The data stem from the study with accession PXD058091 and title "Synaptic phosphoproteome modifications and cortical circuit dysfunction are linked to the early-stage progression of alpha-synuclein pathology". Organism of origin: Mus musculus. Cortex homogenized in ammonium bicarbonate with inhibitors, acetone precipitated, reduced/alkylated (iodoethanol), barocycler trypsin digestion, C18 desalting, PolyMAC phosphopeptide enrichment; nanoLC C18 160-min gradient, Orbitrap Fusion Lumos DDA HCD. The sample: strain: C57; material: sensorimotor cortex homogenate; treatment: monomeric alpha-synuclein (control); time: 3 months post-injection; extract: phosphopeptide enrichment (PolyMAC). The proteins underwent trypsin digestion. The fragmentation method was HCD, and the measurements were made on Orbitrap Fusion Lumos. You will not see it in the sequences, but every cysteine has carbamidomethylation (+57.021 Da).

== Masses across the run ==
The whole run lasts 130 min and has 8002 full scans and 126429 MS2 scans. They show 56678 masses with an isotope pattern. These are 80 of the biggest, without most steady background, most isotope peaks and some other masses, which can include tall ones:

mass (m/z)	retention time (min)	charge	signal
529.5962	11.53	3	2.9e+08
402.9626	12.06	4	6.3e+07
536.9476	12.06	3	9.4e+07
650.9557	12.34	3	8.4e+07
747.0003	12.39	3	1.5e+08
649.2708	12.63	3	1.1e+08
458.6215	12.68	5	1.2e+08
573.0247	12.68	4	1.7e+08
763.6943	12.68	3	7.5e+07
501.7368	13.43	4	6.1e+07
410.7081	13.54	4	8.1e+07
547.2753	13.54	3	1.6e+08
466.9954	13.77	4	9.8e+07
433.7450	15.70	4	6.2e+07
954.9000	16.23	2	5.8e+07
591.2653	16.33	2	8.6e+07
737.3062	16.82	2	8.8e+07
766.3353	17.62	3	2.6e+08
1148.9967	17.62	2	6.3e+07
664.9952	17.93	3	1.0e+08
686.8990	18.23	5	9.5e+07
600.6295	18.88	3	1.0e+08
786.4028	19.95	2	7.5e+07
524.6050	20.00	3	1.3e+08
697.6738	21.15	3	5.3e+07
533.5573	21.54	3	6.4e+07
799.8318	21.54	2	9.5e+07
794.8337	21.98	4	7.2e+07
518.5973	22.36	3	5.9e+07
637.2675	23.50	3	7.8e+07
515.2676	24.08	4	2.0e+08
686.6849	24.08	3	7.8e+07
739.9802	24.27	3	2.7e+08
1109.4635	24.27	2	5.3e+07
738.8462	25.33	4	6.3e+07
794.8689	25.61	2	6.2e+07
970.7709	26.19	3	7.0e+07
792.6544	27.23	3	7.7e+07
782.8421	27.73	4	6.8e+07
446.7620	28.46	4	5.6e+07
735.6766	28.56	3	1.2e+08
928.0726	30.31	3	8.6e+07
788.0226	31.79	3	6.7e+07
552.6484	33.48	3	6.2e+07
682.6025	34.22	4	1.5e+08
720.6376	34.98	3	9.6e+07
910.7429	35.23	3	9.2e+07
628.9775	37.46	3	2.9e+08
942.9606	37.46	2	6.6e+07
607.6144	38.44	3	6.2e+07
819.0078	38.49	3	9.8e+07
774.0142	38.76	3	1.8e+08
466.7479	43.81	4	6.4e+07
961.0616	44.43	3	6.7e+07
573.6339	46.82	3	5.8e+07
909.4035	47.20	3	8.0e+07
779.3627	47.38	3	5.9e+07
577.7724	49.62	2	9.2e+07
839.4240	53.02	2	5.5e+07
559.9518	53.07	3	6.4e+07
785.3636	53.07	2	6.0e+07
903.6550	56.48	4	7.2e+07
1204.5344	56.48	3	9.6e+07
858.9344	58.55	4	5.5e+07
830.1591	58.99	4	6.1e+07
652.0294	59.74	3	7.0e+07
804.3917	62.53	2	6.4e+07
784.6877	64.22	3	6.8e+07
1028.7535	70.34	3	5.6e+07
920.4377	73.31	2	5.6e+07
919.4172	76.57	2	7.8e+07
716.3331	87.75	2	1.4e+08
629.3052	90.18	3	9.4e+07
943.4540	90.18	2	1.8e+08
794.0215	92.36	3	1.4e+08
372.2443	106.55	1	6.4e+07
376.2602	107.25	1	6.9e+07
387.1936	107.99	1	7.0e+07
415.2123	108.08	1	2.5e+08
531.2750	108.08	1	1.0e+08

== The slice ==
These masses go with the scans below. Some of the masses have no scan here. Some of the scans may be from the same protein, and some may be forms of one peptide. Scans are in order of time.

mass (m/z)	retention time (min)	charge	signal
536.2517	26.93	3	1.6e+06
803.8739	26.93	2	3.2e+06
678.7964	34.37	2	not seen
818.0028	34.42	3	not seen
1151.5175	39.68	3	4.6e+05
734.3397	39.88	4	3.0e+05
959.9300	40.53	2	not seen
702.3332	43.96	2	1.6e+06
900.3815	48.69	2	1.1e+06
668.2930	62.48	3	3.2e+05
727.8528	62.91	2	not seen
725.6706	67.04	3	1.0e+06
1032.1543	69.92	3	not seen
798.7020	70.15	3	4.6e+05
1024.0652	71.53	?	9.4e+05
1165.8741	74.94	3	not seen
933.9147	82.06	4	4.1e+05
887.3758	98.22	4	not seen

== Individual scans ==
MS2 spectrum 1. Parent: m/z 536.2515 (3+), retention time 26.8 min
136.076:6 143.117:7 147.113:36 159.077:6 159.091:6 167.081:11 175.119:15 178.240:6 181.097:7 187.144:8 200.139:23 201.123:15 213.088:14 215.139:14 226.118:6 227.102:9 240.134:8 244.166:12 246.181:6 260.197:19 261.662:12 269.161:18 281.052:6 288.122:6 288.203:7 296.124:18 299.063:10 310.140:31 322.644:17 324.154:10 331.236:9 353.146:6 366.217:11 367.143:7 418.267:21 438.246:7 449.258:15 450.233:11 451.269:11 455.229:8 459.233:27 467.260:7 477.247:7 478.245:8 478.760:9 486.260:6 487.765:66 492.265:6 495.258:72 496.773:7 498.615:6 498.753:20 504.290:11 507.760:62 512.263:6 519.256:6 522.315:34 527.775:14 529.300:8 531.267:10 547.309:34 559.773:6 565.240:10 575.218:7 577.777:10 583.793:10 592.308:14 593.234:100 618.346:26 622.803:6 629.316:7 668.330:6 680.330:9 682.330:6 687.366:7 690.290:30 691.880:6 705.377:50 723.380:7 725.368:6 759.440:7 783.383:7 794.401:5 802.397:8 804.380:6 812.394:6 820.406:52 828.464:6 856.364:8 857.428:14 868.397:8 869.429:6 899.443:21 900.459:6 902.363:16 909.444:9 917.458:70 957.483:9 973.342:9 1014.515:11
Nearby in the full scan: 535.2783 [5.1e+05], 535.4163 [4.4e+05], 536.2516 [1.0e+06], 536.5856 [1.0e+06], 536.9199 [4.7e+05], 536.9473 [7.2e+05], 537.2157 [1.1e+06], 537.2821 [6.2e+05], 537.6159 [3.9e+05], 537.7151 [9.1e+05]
Peak labels:
m/z 147.113: y1 +K
m/z 260.197: y2 +L
m/z 331.236: y3 +A
m/z 418.267: y4 +S
m/z 547.309: y5 +E
m/z 618.346: y6 +A
m/z 705.377: y7 +S
m/z 820.406: y8 +D
m/z 917.458: y9 +P
m/z 459.233: y9++
m/z 1014.515: y10 +P
m/z 507.760: y10++
m/z 200.139: b2 +KA
m/z 593.234: b5 +S[+79.9663]PE
m/z 690.290: b6 +P
m/z 902.363: b8 +PD
m/z 201.123: y4-NH3++
m/z 529.300: y5-H2O
m/z 687.366: y7-H2O
m/z 802.397: y8-H2O
m/z 899.443: y9-H2O
m/z 450.233: y9-H2O++
m/z 498.753: y10-H2O++
m/z 269.161: b3-H3PO4
m/z 366.217: b4-H3PO4
m/z 495.258: b5-H3PO4
m/z 575.218: b5-H2O
m/z 592.308: b6-H3PO4
m/z 565.240: a5
m/z 159.077: internal-SA
m/z 213.088: internal-PD
m/z 227.102: internal-PE
m/z 288.122: internal-SAE
m/z 310.140: internal-PPD
m/z 324.154: internal-PEP
Putative IDs:
* KAS[+79.9663]PEPPDSAESALK, firm, 99%

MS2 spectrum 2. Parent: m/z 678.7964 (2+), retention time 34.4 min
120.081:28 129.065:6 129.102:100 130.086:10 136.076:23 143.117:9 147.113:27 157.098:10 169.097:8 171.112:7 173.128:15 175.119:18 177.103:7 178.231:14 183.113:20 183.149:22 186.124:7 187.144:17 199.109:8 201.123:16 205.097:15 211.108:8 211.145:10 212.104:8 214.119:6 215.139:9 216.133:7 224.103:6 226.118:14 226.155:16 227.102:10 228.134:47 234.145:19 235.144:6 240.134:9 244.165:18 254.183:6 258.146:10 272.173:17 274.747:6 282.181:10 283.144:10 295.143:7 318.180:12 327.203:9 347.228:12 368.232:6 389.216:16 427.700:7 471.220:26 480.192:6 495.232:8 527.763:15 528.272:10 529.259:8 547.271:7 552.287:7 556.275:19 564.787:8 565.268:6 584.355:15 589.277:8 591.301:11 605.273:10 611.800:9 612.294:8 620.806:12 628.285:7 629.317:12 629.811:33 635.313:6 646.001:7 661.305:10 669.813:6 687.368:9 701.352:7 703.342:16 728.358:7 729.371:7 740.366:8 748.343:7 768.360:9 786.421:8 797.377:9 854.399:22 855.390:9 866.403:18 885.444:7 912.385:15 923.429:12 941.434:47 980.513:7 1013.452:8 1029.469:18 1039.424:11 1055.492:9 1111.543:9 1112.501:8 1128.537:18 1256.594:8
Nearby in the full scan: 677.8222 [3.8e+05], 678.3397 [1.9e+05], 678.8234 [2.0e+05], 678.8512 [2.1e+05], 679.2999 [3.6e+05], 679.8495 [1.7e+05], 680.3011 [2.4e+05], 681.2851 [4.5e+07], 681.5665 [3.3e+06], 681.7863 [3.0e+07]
Peak labels:
m/z 147.113: y1 +K
m/z 234.145: y2 +S
m/z 347.228: y3 +L
m/z 591.301: y5 +ED
m/z 728.358: y6 +H
m/z 1039.424: y9 +SGS[+79.9663]
m/z 605.273: y11++ +GI
m/z 205.097: b2 +FG
m/z 318.180: b3 +I
m/z 129.102: y1-H2O
m/z 130.086: y1-NH3
m/z 216.133: y2-H2O
m/z 797.377: y7-H3PO4
m/z 854.399: y8-H3PO4
m/z 427.700: y8-H3PO4++
m/z 941.434: y9-H3PO4
m/z 471.220: y9-H3PO4++
m/z 527.763: y10-H3PO4++
m/z 1111.543: y11-H3PO4
m/z 556.275: y11-H3PO4++
m/z 912.385: b9-H3PO4
m/z 1112.501: b11-H3PO4
m/z 177.103: a2
m/z 629.811: precursor-H3PO4++
m/z 240.134: internal-GIS-H2O
m/z 258.146: internal-GIS
m/z 120.081: imm F
Putative IDs:
* FGISGS[+79.9663]HEDLSK, firm, 98%

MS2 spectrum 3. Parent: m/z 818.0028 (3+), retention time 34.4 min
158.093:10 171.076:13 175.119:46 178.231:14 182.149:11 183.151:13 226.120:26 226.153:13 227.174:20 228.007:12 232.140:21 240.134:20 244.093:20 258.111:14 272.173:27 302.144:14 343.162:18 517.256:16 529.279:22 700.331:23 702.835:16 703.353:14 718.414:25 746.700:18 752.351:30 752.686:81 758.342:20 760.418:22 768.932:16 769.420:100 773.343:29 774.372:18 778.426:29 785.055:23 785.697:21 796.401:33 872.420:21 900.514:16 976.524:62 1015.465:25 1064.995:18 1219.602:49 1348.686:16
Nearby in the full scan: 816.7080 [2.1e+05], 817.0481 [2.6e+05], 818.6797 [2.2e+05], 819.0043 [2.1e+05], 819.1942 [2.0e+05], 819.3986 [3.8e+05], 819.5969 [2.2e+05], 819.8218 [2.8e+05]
Peak labels:
m/z 175.119: y1 +R
m/z 272.173: y2 +P
m/z 529.279: y4 +QE
m/z 773.343: y6 +DE
m/z 872.420: y7 +V
m/z 158.093: y1-NH3
Putative IDs:
* S[+79.9663]QAQDYECRSHHVDEQEPR with an M+1 precursor, fair, 70%

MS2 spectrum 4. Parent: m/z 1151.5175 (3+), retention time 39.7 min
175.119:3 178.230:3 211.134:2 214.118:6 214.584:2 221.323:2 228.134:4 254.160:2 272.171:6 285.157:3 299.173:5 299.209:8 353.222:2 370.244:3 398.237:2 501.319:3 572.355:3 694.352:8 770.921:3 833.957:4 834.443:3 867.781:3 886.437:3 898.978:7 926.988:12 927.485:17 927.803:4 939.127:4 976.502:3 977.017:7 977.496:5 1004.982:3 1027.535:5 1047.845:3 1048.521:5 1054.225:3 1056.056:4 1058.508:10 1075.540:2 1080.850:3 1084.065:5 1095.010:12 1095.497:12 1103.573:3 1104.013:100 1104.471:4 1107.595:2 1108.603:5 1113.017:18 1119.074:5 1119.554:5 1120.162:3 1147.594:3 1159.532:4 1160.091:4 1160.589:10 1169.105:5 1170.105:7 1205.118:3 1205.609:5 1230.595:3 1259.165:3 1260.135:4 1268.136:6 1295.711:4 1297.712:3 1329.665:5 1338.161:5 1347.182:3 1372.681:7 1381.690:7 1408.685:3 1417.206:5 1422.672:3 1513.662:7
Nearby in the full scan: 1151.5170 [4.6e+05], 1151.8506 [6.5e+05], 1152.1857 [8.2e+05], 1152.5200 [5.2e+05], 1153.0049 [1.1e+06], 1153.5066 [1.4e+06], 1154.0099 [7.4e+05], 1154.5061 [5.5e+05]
Peak labels:
m/z 175.119: y1 +R
m/z 272.171: y2 +P
m/z 501.319: y4 +TK
m/z 572.355: y5 +A
m/z 1295.711: y12
m/z 833.957: y15++ +QSR
m/z 926.988: y17++ +GE
m/z 976.502: y18++ +V
m/z 1084.065: y21++ +GGT
m/z 214.118: b3 +VGG
m/z 398.237: b5 +LA
m/z 254.160: y2-H2O
m/z 1075.540: y21-NH3++
m/z 1169.105: y23-H3PO4++
m/z 370.244: a5
m/z 927.485: y17++ isotope
Putative IDs:
* VGGLAS[+79.9663]GTGS[+79.9663]ATS[+79.9663]GGTVGEQSRPGAQEQLATKPR, speculative, 25%
* VGGLAS[+79.9663]GT[+79.9663]GSATS[+79.9663]GGTVGEQSRPGAQEQLATKPR, speculative, 20%
* VGGLAS[+79.9663]GTGS[+79.9663]AT[+79.9663]SGGTVGEQSRPGAQEQLATKPR, speculative, 10%
* VGGLASGT[+79.9663]GS[+79.9663]ATS[+79.9663]GGTVGEQSRPGAQEQLATKPR, speculative, 10%

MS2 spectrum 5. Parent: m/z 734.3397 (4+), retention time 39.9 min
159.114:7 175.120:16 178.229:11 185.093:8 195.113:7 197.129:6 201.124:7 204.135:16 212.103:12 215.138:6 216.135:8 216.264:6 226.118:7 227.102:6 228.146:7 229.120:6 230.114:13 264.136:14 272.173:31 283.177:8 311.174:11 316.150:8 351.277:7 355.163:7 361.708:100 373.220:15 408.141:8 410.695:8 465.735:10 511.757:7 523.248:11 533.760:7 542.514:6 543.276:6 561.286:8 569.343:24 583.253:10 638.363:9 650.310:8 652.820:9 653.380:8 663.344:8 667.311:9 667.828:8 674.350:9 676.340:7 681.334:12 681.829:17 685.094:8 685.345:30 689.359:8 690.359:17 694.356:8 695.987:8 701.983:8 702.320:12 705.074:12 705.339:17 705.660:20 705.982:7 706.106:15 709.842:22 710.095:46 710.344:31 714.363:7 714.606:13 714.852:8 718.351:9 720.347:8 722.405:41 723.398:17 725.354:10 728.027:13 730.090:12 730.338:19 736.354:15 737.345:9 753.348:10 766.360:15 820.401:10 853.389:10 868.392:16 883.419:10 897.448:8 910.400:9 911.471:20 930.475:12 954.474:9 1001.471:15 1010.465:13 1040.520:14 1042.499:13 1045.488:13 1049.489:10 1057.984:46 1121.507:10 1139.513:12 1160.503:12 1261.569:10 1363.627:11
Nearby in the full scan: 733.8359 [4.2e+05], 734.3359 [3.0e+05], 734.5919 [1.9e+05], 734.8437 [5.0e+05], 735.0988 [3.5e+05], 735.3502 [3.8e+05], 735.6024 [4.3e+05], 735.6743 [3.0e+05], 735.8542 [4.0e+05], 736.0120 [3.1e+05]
Peak labels:
m/z 204.135: y2 +GK
m/z 930.475: y8
m/z 465.735: y8++
m/z 1045.488: y9 +D
m/z 523.248: y9++
m/z 1160.503: y10 +D
m/z 1261.569: y11 +T
m/z 1057.984: y19++
m/z 705.660: y19+++
m/z 228.146: b2 +RA
m/z 410.695: b7++
m/z 730.338: b13++
m/z 316.150: y3-NH3
m/z 722.405: b7-H3PO4
m/z 361.708: b7-H3PO4++
m/z 652.820: b12-H3PO4++
m/z 681.334: b13-H3PO4++
m/z 709.842: precursor-H3PO4++++
m/z 730.090: precursor-NH3++++
m/z 355.163: internal-PQE
m/z 583.253: internal-PPWSD
m/z 710.095: precursor-H3PO4++++ isotope
m/z 710.344: precursor-H3PO4++++ 2nd isotope
Putative IDs:
* RAPTRGT[+79.9663]PPWSDGLTTDDSERPQEGK, tentative, 55%
* RAPT[+79.9663]RGTPPWSDGLTTDDSERPQEGK, speculative, 35%

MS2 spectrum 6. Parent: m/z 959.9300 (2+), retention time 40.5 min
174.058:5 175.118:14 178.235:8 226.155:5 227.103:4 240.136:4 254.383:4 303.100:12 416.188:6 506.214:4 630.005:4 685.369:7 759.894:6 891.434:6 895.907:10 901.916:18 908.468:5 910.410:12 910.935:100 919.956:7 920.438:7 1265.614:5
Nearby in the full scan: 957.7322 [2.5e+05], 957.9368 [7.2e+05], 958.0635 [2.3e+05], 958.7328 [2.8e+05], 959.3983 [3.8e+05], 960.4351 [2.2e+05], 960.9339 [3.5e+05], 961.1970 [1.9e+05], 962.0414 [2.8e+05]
Peak labels:
m/z 175.118: y1 +R
m/z 685.369: y6
m/z 174.058: b1 +[+42.0106]-M
m/z 303.100: b2 +E
m/z 416.188: b3 +I
m/z 908.468: y9-H3PO4
m/z 759.894: y15-H3PO4++
m/z 910.935: precursor-H3PO4++
Putative IDs:
* [+42.0106]-MEIQSGPQPGS[+79.9663]PGRAER, good, 85%

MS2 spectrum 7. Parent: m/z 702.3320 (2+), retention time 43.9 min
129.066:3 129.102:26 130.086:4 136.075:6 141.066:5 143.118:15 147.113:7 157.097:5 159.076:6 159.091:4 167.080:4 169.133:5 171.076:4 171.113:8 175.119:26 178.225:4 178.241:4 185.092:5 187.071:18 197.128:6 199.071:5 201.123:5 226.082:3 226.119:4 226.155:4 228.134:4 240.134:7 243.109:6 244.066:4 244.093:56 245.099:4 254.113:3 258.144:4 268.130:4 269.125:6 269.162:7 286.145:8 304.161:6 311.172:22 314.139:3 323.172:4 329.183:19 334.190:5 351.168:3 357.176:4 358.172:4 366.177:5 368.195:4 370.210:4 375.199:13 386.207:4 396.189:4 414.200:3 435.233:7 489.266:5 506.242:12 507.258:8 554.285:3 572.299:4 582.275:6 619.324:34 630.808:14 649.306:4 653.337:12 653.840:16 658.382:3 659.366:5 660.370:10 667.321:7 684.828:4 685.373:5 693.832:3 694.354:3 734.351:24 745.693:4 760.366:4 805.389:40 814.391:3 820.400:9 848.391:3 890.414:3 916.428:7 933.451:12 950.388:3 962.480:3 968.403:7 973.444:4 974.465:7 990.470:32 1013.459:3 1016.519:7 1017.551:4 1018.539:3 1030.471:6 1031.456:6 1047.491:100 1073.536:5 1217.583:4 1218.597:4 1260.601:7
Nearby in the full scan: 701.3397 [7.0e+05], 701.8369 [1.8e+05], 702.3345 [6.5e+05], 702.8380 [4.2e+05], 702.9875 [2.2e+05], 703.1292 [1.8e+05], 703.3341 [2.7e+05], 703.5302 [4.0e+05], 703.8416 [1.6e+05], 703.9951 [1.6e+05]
Peak labels:
m/z 175.119: y1 +R
m/z 304.161: y2 +E
m/z 375.199: y3 +A
m/z 506.242: y4 +M
m/z 619.324: y5 +L
m/z 734.351: y6 +D
m/z 805.389: y7 +A
m/z 933.451: y8 +Q
m/z 990.470: y9 +G
m/z 1047.491: y10 +G
m/z 1217.583: y12 +GL
m/z 187.071: b2 +AD
m/z 244.093: b3 +G
m/z 357.176: b4 +L
m/z 414.200: b5 +G
m/z 358.172: y3-NH3
m/z 916.428: y8-NH3
m/z 973.444: y9-NH3
m/z 1030.471: y10-NH3
m/z 226.082: b3-H2O
m/z 396.189: b5-H2O
m/z 159.076: a2
m/z 329.183: a4
m/z 143.118: internal-GL-CO
m/z 171.113: internal-GL
m/z 228.134: internal-GLG
m/z 243.109: internal-GGQ
m/z 1218.597: y12 isotope
Putative IDs:
* ADGLGGQADLMAER, firm, 99%

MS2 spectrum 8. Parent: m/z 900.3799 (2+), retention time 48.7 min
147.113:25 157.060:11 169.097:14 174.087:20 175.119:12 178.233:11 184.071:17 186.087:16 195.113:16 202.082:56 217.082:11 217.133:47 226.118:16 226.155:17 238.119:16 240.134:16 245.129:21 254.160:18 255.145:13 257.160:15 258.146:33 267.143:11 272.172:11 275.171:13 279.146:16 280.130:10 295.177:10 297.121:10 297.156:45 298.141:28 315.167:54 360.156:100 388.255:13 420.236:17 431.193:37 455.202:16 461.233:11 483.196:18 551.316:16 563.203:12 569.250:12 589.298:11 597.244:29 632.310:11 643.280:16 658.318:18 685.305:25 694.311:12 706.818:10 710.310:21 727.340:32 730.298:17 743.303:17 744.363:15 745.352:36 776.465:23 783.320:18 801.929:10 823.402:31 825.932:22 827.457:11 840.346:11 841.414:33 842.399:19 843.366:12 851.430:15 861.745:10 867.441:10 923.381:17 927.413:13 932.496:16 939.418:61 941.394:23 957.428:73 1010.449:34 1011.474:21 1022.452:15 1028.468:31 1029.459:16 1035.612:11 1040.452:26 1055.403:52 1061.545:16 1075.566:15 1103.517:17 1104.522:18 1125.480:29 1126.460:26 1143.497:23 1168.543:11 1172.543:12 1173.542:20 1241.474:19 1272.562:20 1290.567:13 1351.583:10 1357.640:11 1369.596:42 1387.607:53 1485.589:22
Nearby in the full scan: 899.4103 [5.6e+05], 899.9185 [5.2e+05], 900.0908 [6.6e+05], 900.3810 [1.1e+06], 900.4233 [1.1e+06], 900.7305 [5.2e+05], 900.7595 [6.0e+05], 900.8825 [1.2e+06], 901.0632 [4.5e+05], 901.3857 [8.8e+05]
Peak labels:
m/z 147.113: y1 +K
m/z 275.171: y2 +Q
m/z 461.233: y4 +EG
m/z 589.298: y5 +Q
m/z 1055.403: y9
m/z 1126.460: y10 +A
m/z 1241.474: y11 +D
m/z 1485.589: y13 +PF
m/z 743.303: y13++
m/z 843.366: y15++ +SL
m/z 202.082: b2 +NS
m/z 315.167: b3 +L
m/z 745.352: b7
m/z 842.399: b8 +P
m/z 957.428: b9 +D
m/z 257.160: y2-H2O
m/z 258.146: y2-NH3
m/z 658.318: y6-H3PO4
m/z 1028.468: y10-H3PO4
m/z 1143.497: y11-H3PO4
m/z 1290.567: y12-H3PO4
m/z 1387.607: y13-H3PO4
m/z 694.311: y13-H3PO4++
m/z 184.071: b2-H2O
m/z 297.156: b3-H2O
m/z 298.141: b3-NH3
m/z 727.340: b7-H2O
m/z 939.418: b9-H2O
m/z 174.087: a2
m/z 360.156: internal-PFD
m/z 431.193: internal-PFDA
Putative IDs:
* NSLPFDAPDSS[+79.9663]QEGQK, good, 85%
* NSLPFDAPDS[+79.9663]SQEGQK, speculative, 15%

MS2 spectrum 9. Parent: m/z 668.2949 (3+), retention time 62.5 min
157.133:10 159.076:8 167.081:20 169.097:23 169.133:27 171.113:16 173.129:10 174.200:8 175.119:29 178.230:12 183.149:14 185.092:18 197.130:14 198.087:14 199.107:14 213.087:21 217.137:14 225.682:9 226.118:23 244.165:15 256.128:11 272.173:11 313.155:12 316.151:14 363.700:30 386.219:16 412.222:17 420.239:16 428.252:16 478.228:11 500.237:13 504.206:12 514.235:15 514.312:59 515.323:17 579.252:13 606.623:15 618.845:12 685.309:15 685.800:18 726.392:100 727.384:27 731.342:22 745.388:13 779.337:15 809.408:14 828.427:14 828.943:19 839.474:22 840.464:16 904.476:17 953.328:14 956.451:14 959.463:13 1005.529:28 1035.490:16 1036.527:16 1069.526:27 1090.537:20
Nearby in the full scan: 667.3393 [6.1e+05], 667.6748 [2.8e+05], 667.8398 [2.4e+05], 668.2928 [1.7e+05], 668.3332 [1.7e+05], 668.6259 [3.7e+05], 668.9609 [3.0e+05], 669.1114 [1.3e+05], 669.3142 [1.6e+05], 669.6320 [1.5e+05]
Peak labels:
m/z 175.119: y1 +R
m/z 386.219: y3 +PN
m/z 514.312: y4 +K
m/z 726.392: y6 +PD
m/z 363.700: y6++
m/z 839.474: y7 +L
m/z 420.239: y7++
m/z 953.328: b9-H3PO4
Putative IDs:
* S[+79.9663]DSCSDFTAILPDKPNR, speculative, 35%
* SDS[+79.9663]CSDFTAILPDKPNR, speculative, 20%
* SDSCS[+79.9663]DFTAILPDKPNR, speculative, 15%
* SDSCSDFT[+79.9663]AILPDKPNR, speculative, 15%

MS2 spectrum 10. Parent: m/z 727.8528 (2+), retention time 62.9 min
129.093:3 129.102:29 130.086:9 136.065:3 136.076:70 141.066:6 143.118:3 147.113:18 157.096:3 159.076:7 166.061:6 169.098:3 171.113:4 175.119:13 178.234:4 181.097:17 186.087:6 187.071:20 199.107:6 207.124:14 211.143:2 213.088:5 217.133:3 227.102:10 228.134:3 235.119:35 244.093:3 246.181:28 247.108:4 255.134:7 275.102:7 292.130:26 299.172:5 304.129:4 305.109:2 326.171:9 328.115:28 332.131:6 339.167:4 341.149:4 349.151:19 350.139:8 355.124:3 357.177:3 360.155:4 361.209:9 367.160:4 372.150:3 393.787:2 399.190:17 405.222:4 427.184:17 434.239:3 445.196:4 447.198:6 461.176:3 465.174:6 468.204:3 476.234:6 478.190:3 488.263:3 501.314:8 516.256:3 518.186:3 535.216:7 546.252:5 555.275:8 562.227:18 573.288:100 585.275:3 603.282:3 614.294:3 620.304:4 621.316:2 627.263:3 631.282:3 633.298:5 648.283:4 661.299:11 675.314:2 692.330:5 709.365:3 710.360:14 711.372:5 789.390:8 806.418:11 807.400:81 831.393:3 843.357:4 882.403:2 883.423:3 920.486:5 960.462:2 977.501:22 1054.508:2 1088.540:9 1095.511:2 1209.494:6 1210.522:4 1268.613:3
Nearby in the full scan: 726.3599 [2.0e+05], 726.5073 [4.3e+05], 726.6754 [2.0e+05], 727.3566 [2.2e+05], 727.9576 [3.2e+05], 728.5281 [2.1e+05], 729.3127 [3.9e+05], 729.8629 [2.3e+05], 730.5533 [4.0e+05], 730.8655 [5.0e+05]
Peak labels:
m/z 147.113: y1 +K
m/z 246.181: y2 +V
m/z 361.209: y3 +D
m/z 476.234: y4 +D
m/z 573.288: y5 +P
m/z 710.360: y6 +H
m/z 807.400: y7 +P
m/z 920.486: y8 +I
m/z 977.501: y9 +G
m/z 1268.613: y11 +YQ
m/z 187.071: b2 +GE
m/z 350.139: b3 +Y
m/z 478.190: b4 +Q
m/z 535.216: b5 +G
m/z 882.403: b8 +IPH
m/z 129.102: y1-H2O
m/z 130.086: y1-NH3
m/z 555.275: y5-H2O
m/z 692.330: y6-H2O
m/z 789.390: y7-H2O
m/z 960.462: y9-NH3
m/z 1088.540: y10-NH3
m/z 518.186: b5-NH3
m/z 631.282: b6-NH3
m/z 159.076: a2
m/z 143.118: internal-GI-CO
m/z 171.113: internal-GI
m/z 186.087: internal-QG
m/z 207.124: internal-PH-CO
m/z 211.143: internal-IP
m/z 213.088: internal-PD
m/z 235.119: internal-PH
m/z 292.130: internal-YQ
m/z 299.172: internal-QGI
m/z 328.115: internal-PDD
m/z 349.151: internal-YQG
m/z 405.222: internal-GIPH
m/z 427.184: internal-PDDV
m/z 447.198: internal-PHPD
m/z 465.174: internal-HPDD
m/z 562.227: internal-PHPDD
m/z 661.299: internal-PHPDDV
m/z 136.076: imm Y
Putative IDs:
* GEYQGIPHPDDVK, firm, 99%

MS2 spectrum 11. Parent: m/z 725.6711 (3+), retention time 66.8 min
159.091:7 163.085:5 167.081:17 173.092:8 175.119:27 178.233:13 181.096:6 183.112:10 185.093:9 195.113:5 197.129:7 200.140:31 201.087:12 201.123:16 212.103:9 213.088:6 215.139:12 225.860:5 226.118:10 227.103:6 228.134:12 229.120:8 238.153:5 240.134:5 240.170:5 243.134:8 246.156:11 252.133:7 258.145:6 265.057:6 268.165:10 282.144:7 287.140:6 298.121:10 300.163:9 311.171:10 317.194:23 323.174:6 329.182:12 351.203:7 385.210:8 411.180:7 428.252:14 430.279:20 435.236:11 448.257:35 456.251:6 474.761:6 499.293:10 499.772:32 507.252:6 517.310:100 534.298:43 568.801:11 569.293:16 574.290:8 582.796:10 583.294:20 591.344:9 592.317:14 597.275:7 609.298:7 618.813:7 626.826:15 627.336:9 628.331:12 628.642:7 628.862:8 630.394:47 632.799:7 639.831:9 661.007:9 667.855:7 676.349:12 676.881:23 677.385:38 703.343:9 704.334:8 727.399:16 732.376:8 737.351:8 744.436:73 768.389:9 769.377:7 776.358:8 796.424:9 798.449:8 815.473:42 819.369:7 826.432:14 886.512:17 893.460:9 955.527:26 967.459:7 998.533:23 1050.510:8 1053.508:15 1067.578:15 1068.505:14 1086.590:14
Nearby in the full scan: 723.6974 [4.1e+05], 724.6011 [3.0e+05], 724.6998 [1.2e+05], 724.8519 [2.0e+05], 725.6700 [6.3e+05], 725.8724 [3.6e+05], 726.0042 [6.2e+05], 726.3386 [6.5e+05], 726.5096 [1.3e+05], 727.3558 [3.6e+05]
Peak labels:
m/z 175.119: y1 +R
m/z 246.156: y2 +A
m/z 317.194: y3 +A
m/z 430.279: y4 +I
m/z 517.310: y5 +S
m/z 630.394: y6 +I
m/z 744.436: y7 +N
m/z 815.473: y8 +A
m/z 886.512: y9 +A
m/z 1053.508: y10 +S[+79.9663]
m/z 200.140: b2 +AK
m/z 329.182: b3 +E
m/z 428.252: b4 +V
m/z 499.293: b5 +A
m/z 628.331: b6 +E
m/z 727.399: b7 +V
m/z 798.449: y8-NH3
m/z 955.527: y10-H3PO4
m/z 592.317: y12-H3PO4++
m/z 183.112: b2-NH3
m/z 311.171: b3-H2O
m/z 796.424: b8-H3PO4
m/z 173.092: internal-AE-CO
m/z 201.087: internal-AE
m/z 201.123: internal-IS
m/z 228.134: internal-NI
m/z 229.120: internal-EV
m/z 240.134: internal-KE-H2O
m/z 258.145: internal-KE
m/z 265.057: internal-S[+79.9663]P
Putative IDs:
* AKEVAEVS[+79.9663]PMS[+79.9663]AANISIAAR, firm, 99%

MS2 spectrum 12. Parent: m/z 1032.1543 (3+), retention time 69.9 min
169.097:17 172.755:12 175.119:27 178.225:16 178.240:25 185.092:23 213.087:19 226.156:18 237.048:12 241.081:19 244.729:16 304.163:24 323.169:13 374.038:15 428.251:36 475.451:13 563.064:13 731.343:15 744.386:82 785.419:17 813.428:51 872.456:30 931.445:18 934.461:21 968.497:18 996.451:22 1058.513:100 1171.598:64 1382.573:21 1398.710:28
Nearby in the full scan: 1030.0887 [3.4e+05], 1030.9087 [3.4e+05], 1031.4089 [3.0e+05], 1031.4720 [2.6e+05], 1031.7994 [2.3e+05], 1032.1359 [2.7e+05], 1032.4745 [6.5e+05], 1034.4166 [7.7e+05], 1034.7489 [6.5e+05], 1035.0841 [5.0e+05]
Peak labels:
m/z 175.119: y1 +R
m/z 304.163: y2 +E
m/z 744.386: y6
m/z 872.456: y7 +Q
m/z 1058.513: y9 +GE
m/z 1171.598: y10 +L
m/z 1398.710: y13 +GGL
m/z 226.156: b2 +KP
m/z 813.428: b7
m/z 185.092: internal-PS
Putative IDs:
* KPSLCQVPSTS[+79.9663]STDGAGGLLGEQPLTEER, speculative, 20%
* KPSLCQVPSTSS[+79.9663]TDGAGGLLGEQPLTEER, speculative, 20%
* KPSLCQVPS[+79.9663]TSSTDGAGGLLGEQPLTEER, speculative, 20%
* KPSLCQVPSTSST[+79.9663]DGAGGLLGEQPLTEER, speculative, 10%

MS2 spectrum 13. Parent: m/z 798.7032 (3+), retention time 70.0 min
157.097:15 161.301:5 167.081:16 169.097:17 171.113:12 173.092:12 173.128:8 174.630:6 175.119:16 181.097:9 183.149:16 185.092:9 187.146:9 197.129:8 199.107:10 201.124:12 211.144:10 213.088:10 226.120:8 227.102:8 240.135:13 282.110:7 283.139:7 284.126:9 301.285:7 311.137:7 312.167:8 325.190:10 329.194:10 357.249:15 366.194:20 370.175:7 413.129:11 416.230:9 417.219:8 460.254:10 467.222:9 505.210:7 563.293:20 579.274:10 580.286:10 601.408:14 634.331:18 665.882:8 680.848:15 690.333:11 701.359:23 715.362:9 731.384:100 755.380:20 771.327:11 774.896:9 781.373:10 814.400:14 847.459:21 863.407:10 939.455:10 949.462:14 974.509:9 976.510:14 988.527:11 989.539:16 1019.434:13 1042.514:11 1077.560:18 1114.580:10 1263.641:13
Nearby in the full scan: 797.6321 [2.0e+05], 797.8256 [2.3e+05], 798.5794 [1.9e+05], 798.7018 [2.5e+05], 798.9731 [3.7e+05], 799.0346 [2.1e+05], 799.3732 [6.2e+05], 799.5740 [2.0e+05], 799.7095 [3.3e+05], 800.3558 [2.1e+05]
Peak labels:
m/z 175.119: y1 +R
m/z 329.194: y3 +PG
m/z 416.230: y4 +S
m/z 563.293: y5 +F
m/z 634.331: y6 +A
m/z 731.384: y7 +P
m/z 366.194: y7++
m/z 988.527: y10 +SGL
m/z 173.092: b2 +TA
m/z 312.167: y3-NH3
Putative IDs:
* TANSS[+79.9663]PVHFAEGQSGLPAFSPGR, fair, 70%
* TANS[+79.9663]SPVHFAEGQSGLPAFSPGR, speculative, 15%

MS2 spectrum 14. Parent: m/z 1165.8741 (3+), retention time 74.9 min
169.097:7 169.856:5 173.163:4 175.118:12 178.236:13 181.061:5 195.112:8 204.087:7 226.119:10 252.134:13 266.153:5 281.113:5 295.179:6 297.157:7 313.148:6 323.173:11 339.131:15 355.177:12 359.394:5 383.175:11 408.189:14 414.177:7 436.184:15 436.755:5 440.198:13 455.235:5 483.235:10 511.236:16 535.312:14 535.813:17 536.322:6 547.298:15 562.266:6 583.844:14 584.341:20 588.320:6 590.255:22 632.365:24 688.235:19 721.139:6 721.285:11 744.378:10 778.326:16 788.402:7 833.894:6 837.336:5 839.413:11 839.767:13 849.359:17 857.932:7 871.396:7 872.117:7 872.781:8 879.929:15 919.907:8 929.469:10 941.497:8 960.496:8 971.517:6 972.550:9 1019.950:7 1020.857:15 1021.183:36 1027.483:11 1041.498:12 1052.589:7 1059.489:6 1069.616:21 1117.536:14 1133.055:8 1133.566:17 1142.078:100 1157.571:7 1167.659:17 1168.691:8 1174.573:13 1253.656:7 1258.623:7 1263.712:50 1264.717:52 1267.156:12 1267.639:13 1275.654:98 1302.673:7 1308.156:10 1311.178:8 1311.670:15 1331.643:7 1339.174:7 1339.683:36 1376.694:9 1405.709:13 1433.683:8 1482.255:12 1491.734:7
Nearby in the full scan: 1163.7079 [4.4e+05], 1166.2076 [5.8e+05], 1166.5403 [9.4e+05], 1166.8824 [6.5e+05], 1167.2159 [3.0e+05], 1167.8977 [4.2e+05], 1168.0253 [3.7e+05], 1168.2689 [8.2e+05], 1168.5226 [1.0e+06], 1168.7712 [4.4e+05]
Peak labels:
m/z 175.118: y1 +R
m/z 547.298: y5
m/z 972.550: y9
m/z 1069.616: y10 +P
m/z 535.312: y10++
m/z 583.844: y11++ +P
m/z 1263.712: y12 +P
m/z 632.365: y12++
m/z 744.378: b6
m/z 1052.589: y10-NH3
m/z 1041.498: b9-H3PO4
m/z 535.813: y10++ isotope
m/z 1264.717: y12 isotope
Putative IDs:
* FPVREDLS[+79.9663]DVT[+79.9663]DEDTGPAQPPPPSKLPGAFR, tentative, 55%
* FPVREDLS[+79.9663]DVTDEDT[+79.9663]GPAQPPPPSKLPGAFR, speculative, 35%

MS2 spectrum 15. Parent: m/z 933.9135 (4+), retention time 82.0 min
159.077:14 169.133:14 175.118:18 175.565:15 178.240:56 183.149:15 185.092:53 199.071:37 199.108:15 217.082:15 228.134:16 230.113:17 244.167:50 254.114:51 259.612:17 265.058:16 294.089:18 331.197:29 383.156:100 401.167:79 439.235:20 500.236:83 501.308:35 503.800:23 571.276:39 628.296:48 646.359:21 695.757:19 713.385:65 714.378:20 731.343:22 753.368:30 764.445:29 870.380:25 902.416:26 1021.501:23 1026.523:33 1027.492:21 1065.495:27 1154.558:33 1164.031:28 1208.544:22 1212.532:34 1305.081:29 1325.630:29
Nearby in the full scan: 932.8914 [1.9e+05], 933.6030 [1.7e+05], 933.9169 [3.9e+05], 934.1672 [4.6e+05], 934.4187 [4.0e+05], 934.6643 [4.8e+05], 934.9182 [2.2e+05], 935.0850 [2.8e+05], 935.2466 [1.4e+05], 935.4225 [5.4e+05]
Peak labels:
m/z 244.167: y2 +PK
m/z 331.197: y3 +S
m/z 501.308: y5 +GL
m/z 713.385: y7 +PD
m/z 870.380: y24+++
m/z 185.092: b2 +[+42.0106]-AA
m/z 401.167: b4 +SE
m/z 500.236: b5 +V
m/z 571.276: b6 +A
m/z 628.296: b7 +G
m/z 1027.492: b12
m/z 1164.031: y22-H3PO4++
m/z 1212.532: y23-H3PO4++
m/z 254.114: b3-H2O
m/z 383.156: b4-H2O
m/z 159.077: internal-AS
m/z 199.071: internal-SE-H2O
m/z 199.108: internal-TP
m/z 217.082: internal-SE
m/z 228.134: internal-VAG
m/z 230.113: internal-AGT
Putative IDs:
* [+42.0106]-AASEVAGLGAGTPSPSES[+79.9663]SALCASKSDES[+79.9663]LPDGLSPK, speculative, 10%
* [+42.0106]-AASEVAGLGAGTPSPSESS[+79.9663]ALCASKSDES[+79.9663]LPDGLSPK, speculative, 10%
* [+42.0106]-AASEVAGLGAGTPS[+79.9663]PSESSALCASKSDES[+79.9663]LPDGLSPK, speculative, 10%
* [+42.0106]-AASEVAGLGAGTPSPS[+79.9663]ESSALCASKSDES[+79.9663]LPDGLSPK, speculative, 5%

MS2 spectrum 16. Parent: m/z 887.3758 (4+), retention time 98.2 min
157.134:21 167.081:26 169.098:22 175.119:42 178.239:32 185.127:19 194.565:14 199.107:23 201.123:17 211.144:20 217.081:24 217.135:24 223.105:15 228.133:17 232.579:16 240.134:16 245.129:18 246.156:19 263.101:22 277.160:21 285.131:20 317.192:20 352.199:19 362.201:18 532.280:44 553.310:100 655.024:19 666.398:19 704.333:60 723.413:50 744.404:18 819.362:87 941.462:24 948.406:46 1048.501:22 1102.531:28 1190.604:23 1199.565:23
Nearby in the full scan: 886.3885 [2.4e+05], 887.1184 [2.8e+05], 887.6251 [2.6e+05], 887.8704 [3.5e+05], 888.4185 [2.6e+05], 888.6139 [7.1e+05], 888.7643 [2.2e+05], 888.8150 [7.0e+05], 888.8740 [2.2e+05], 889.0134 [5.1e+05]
Peak labels:
m/z 175.119: y1 +R
m/z 246.156: y2 +A
m/z 317.192: y3 +A
m/z 532.280: y5 +SQ
m/z 704.333: y7 +GD
m/z 819.362: y8 +D
m/z 948.406: y9 +E
m/z 185.127: b2 +AL
m/z 157.134: a2
Putative IDs:
* ALLGT[+79.9663]S[+79.9663]LLLDGVESESDEEFFDAEDGDSQAAR, speculative, 20%
* ALLGTS[+79.9663]LLLDGVES[+79.9663]ESDEEFFDAEDGDSQAAR, speculative, 20%
* ALLGTS[+79.9663]LLLDGVESES[+79.9663]DEEFFDAEDGDSQAAR, speculative, 20%
* ALLGT[+79.9663]SLLLDGVES[+79.9663]ESDEEFFDAEDGDSQAAR, speculative, 15%

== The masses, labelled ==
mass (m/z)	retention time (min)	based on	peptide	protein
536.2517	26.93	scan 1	KAS[+79.9663]PEPPDSAESALK	Irf2bpl
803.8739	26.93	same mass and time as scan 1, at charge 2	KAS[+79.9663]PEPPDSAESALK	Irf2bpl
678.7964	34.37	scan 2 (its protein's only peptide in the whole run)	FGISGS[+79.9663]HEDLSK	Trpc6 (rests on one peptide)
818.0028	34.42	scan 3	S[+79.9663]QAQDYECRSHHVDEQEPR with an M+1 precursor (uncertain)	Arhgap39, if the peptide is right
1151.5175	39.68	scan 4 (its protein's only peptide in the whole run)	VGGLAS[+79.9663]GTGS[+79.9663]ATS[+79.9663]GGTVGEQSRPGAQEQLATKPR (only a guess)	Gjc2, if the peptide is right (rests on one peptide)
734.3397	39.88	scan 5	RAPTRGT[+79.9663]PPWSDGLTTDDSERPQEGK (site uncertain)	Rabl6
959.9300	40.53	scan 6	[+42.0106]-MEIQSGPQPGS[+79.9663]PGRAER	Ttll12
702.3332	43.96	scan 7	ADGLGGQADLMAER	Sv2b
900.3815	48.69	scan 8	NSLPFDAPDSS[+79.9663]QEGQK (site uncertain)	Hycc2
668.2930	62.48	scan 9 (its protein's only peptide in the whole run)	S[+79.9663]DSCSDFTAILPDKPNR (site uncertain)	Rgs8 (rests on one peptide)
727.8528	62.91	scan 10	GEYQGIPHPDDVK	Sv2b
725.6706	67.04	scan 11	AKEVAEVS[+79.9663]PMS[+79.9663]AANISIAAR	Cacna1b
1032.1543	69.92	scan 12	KPSLCQVPSTS[+79.9663]STDGAGGLLGEQPLTEER (only a guess)	Arhgap39, if the peptide is right
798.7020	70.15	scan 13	TANSS[+79.9663]PVHFAEGQSGLPAFSPGR (site uncertain)	Cacna1b
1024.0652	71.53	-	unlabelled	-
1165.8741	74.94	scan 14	FPVREDLS[+79.9663]DVT[+79.9663]DEDTGPAQPPPPSKLPGAFR (site uncertain)	Rabl6
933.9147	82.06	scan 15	[+42.0106]-AASEVAGLGAGTPSPSES[+79.9663]SALCASKSDES[+79.9663]LPDGLSPK (only a guess)	Rnf214, if the peptide is right
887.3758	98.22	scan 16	ALLGT[+79.9663]S[+79.9663]LLLDGVESESDEEFFDAEDGDSQAAR (only a guess)	Vps13c, if the peptide is right

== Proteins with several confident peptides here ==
- Scans 5 and 14: 2 peptides of Rab-like protein 6 (Rabl6, Q5U3K5). These scans cover residues 520-545 and 587-617 of its 725 residues.
- Scans 7 and 10: 2 peptides of Synaptic vesicle glycoprotein 2B (Sv2b, Q8BG39). These scans cover residues 48-60 and 71-84 of its 683 residues.
- Scans 11 and 13: 2 peptides of Voltage-dependent N-type calcium channel subunit alpha-1B (Cacna1b, O55017). These scans cover residues 738-757 and 2193-2215 of its 2327 residues.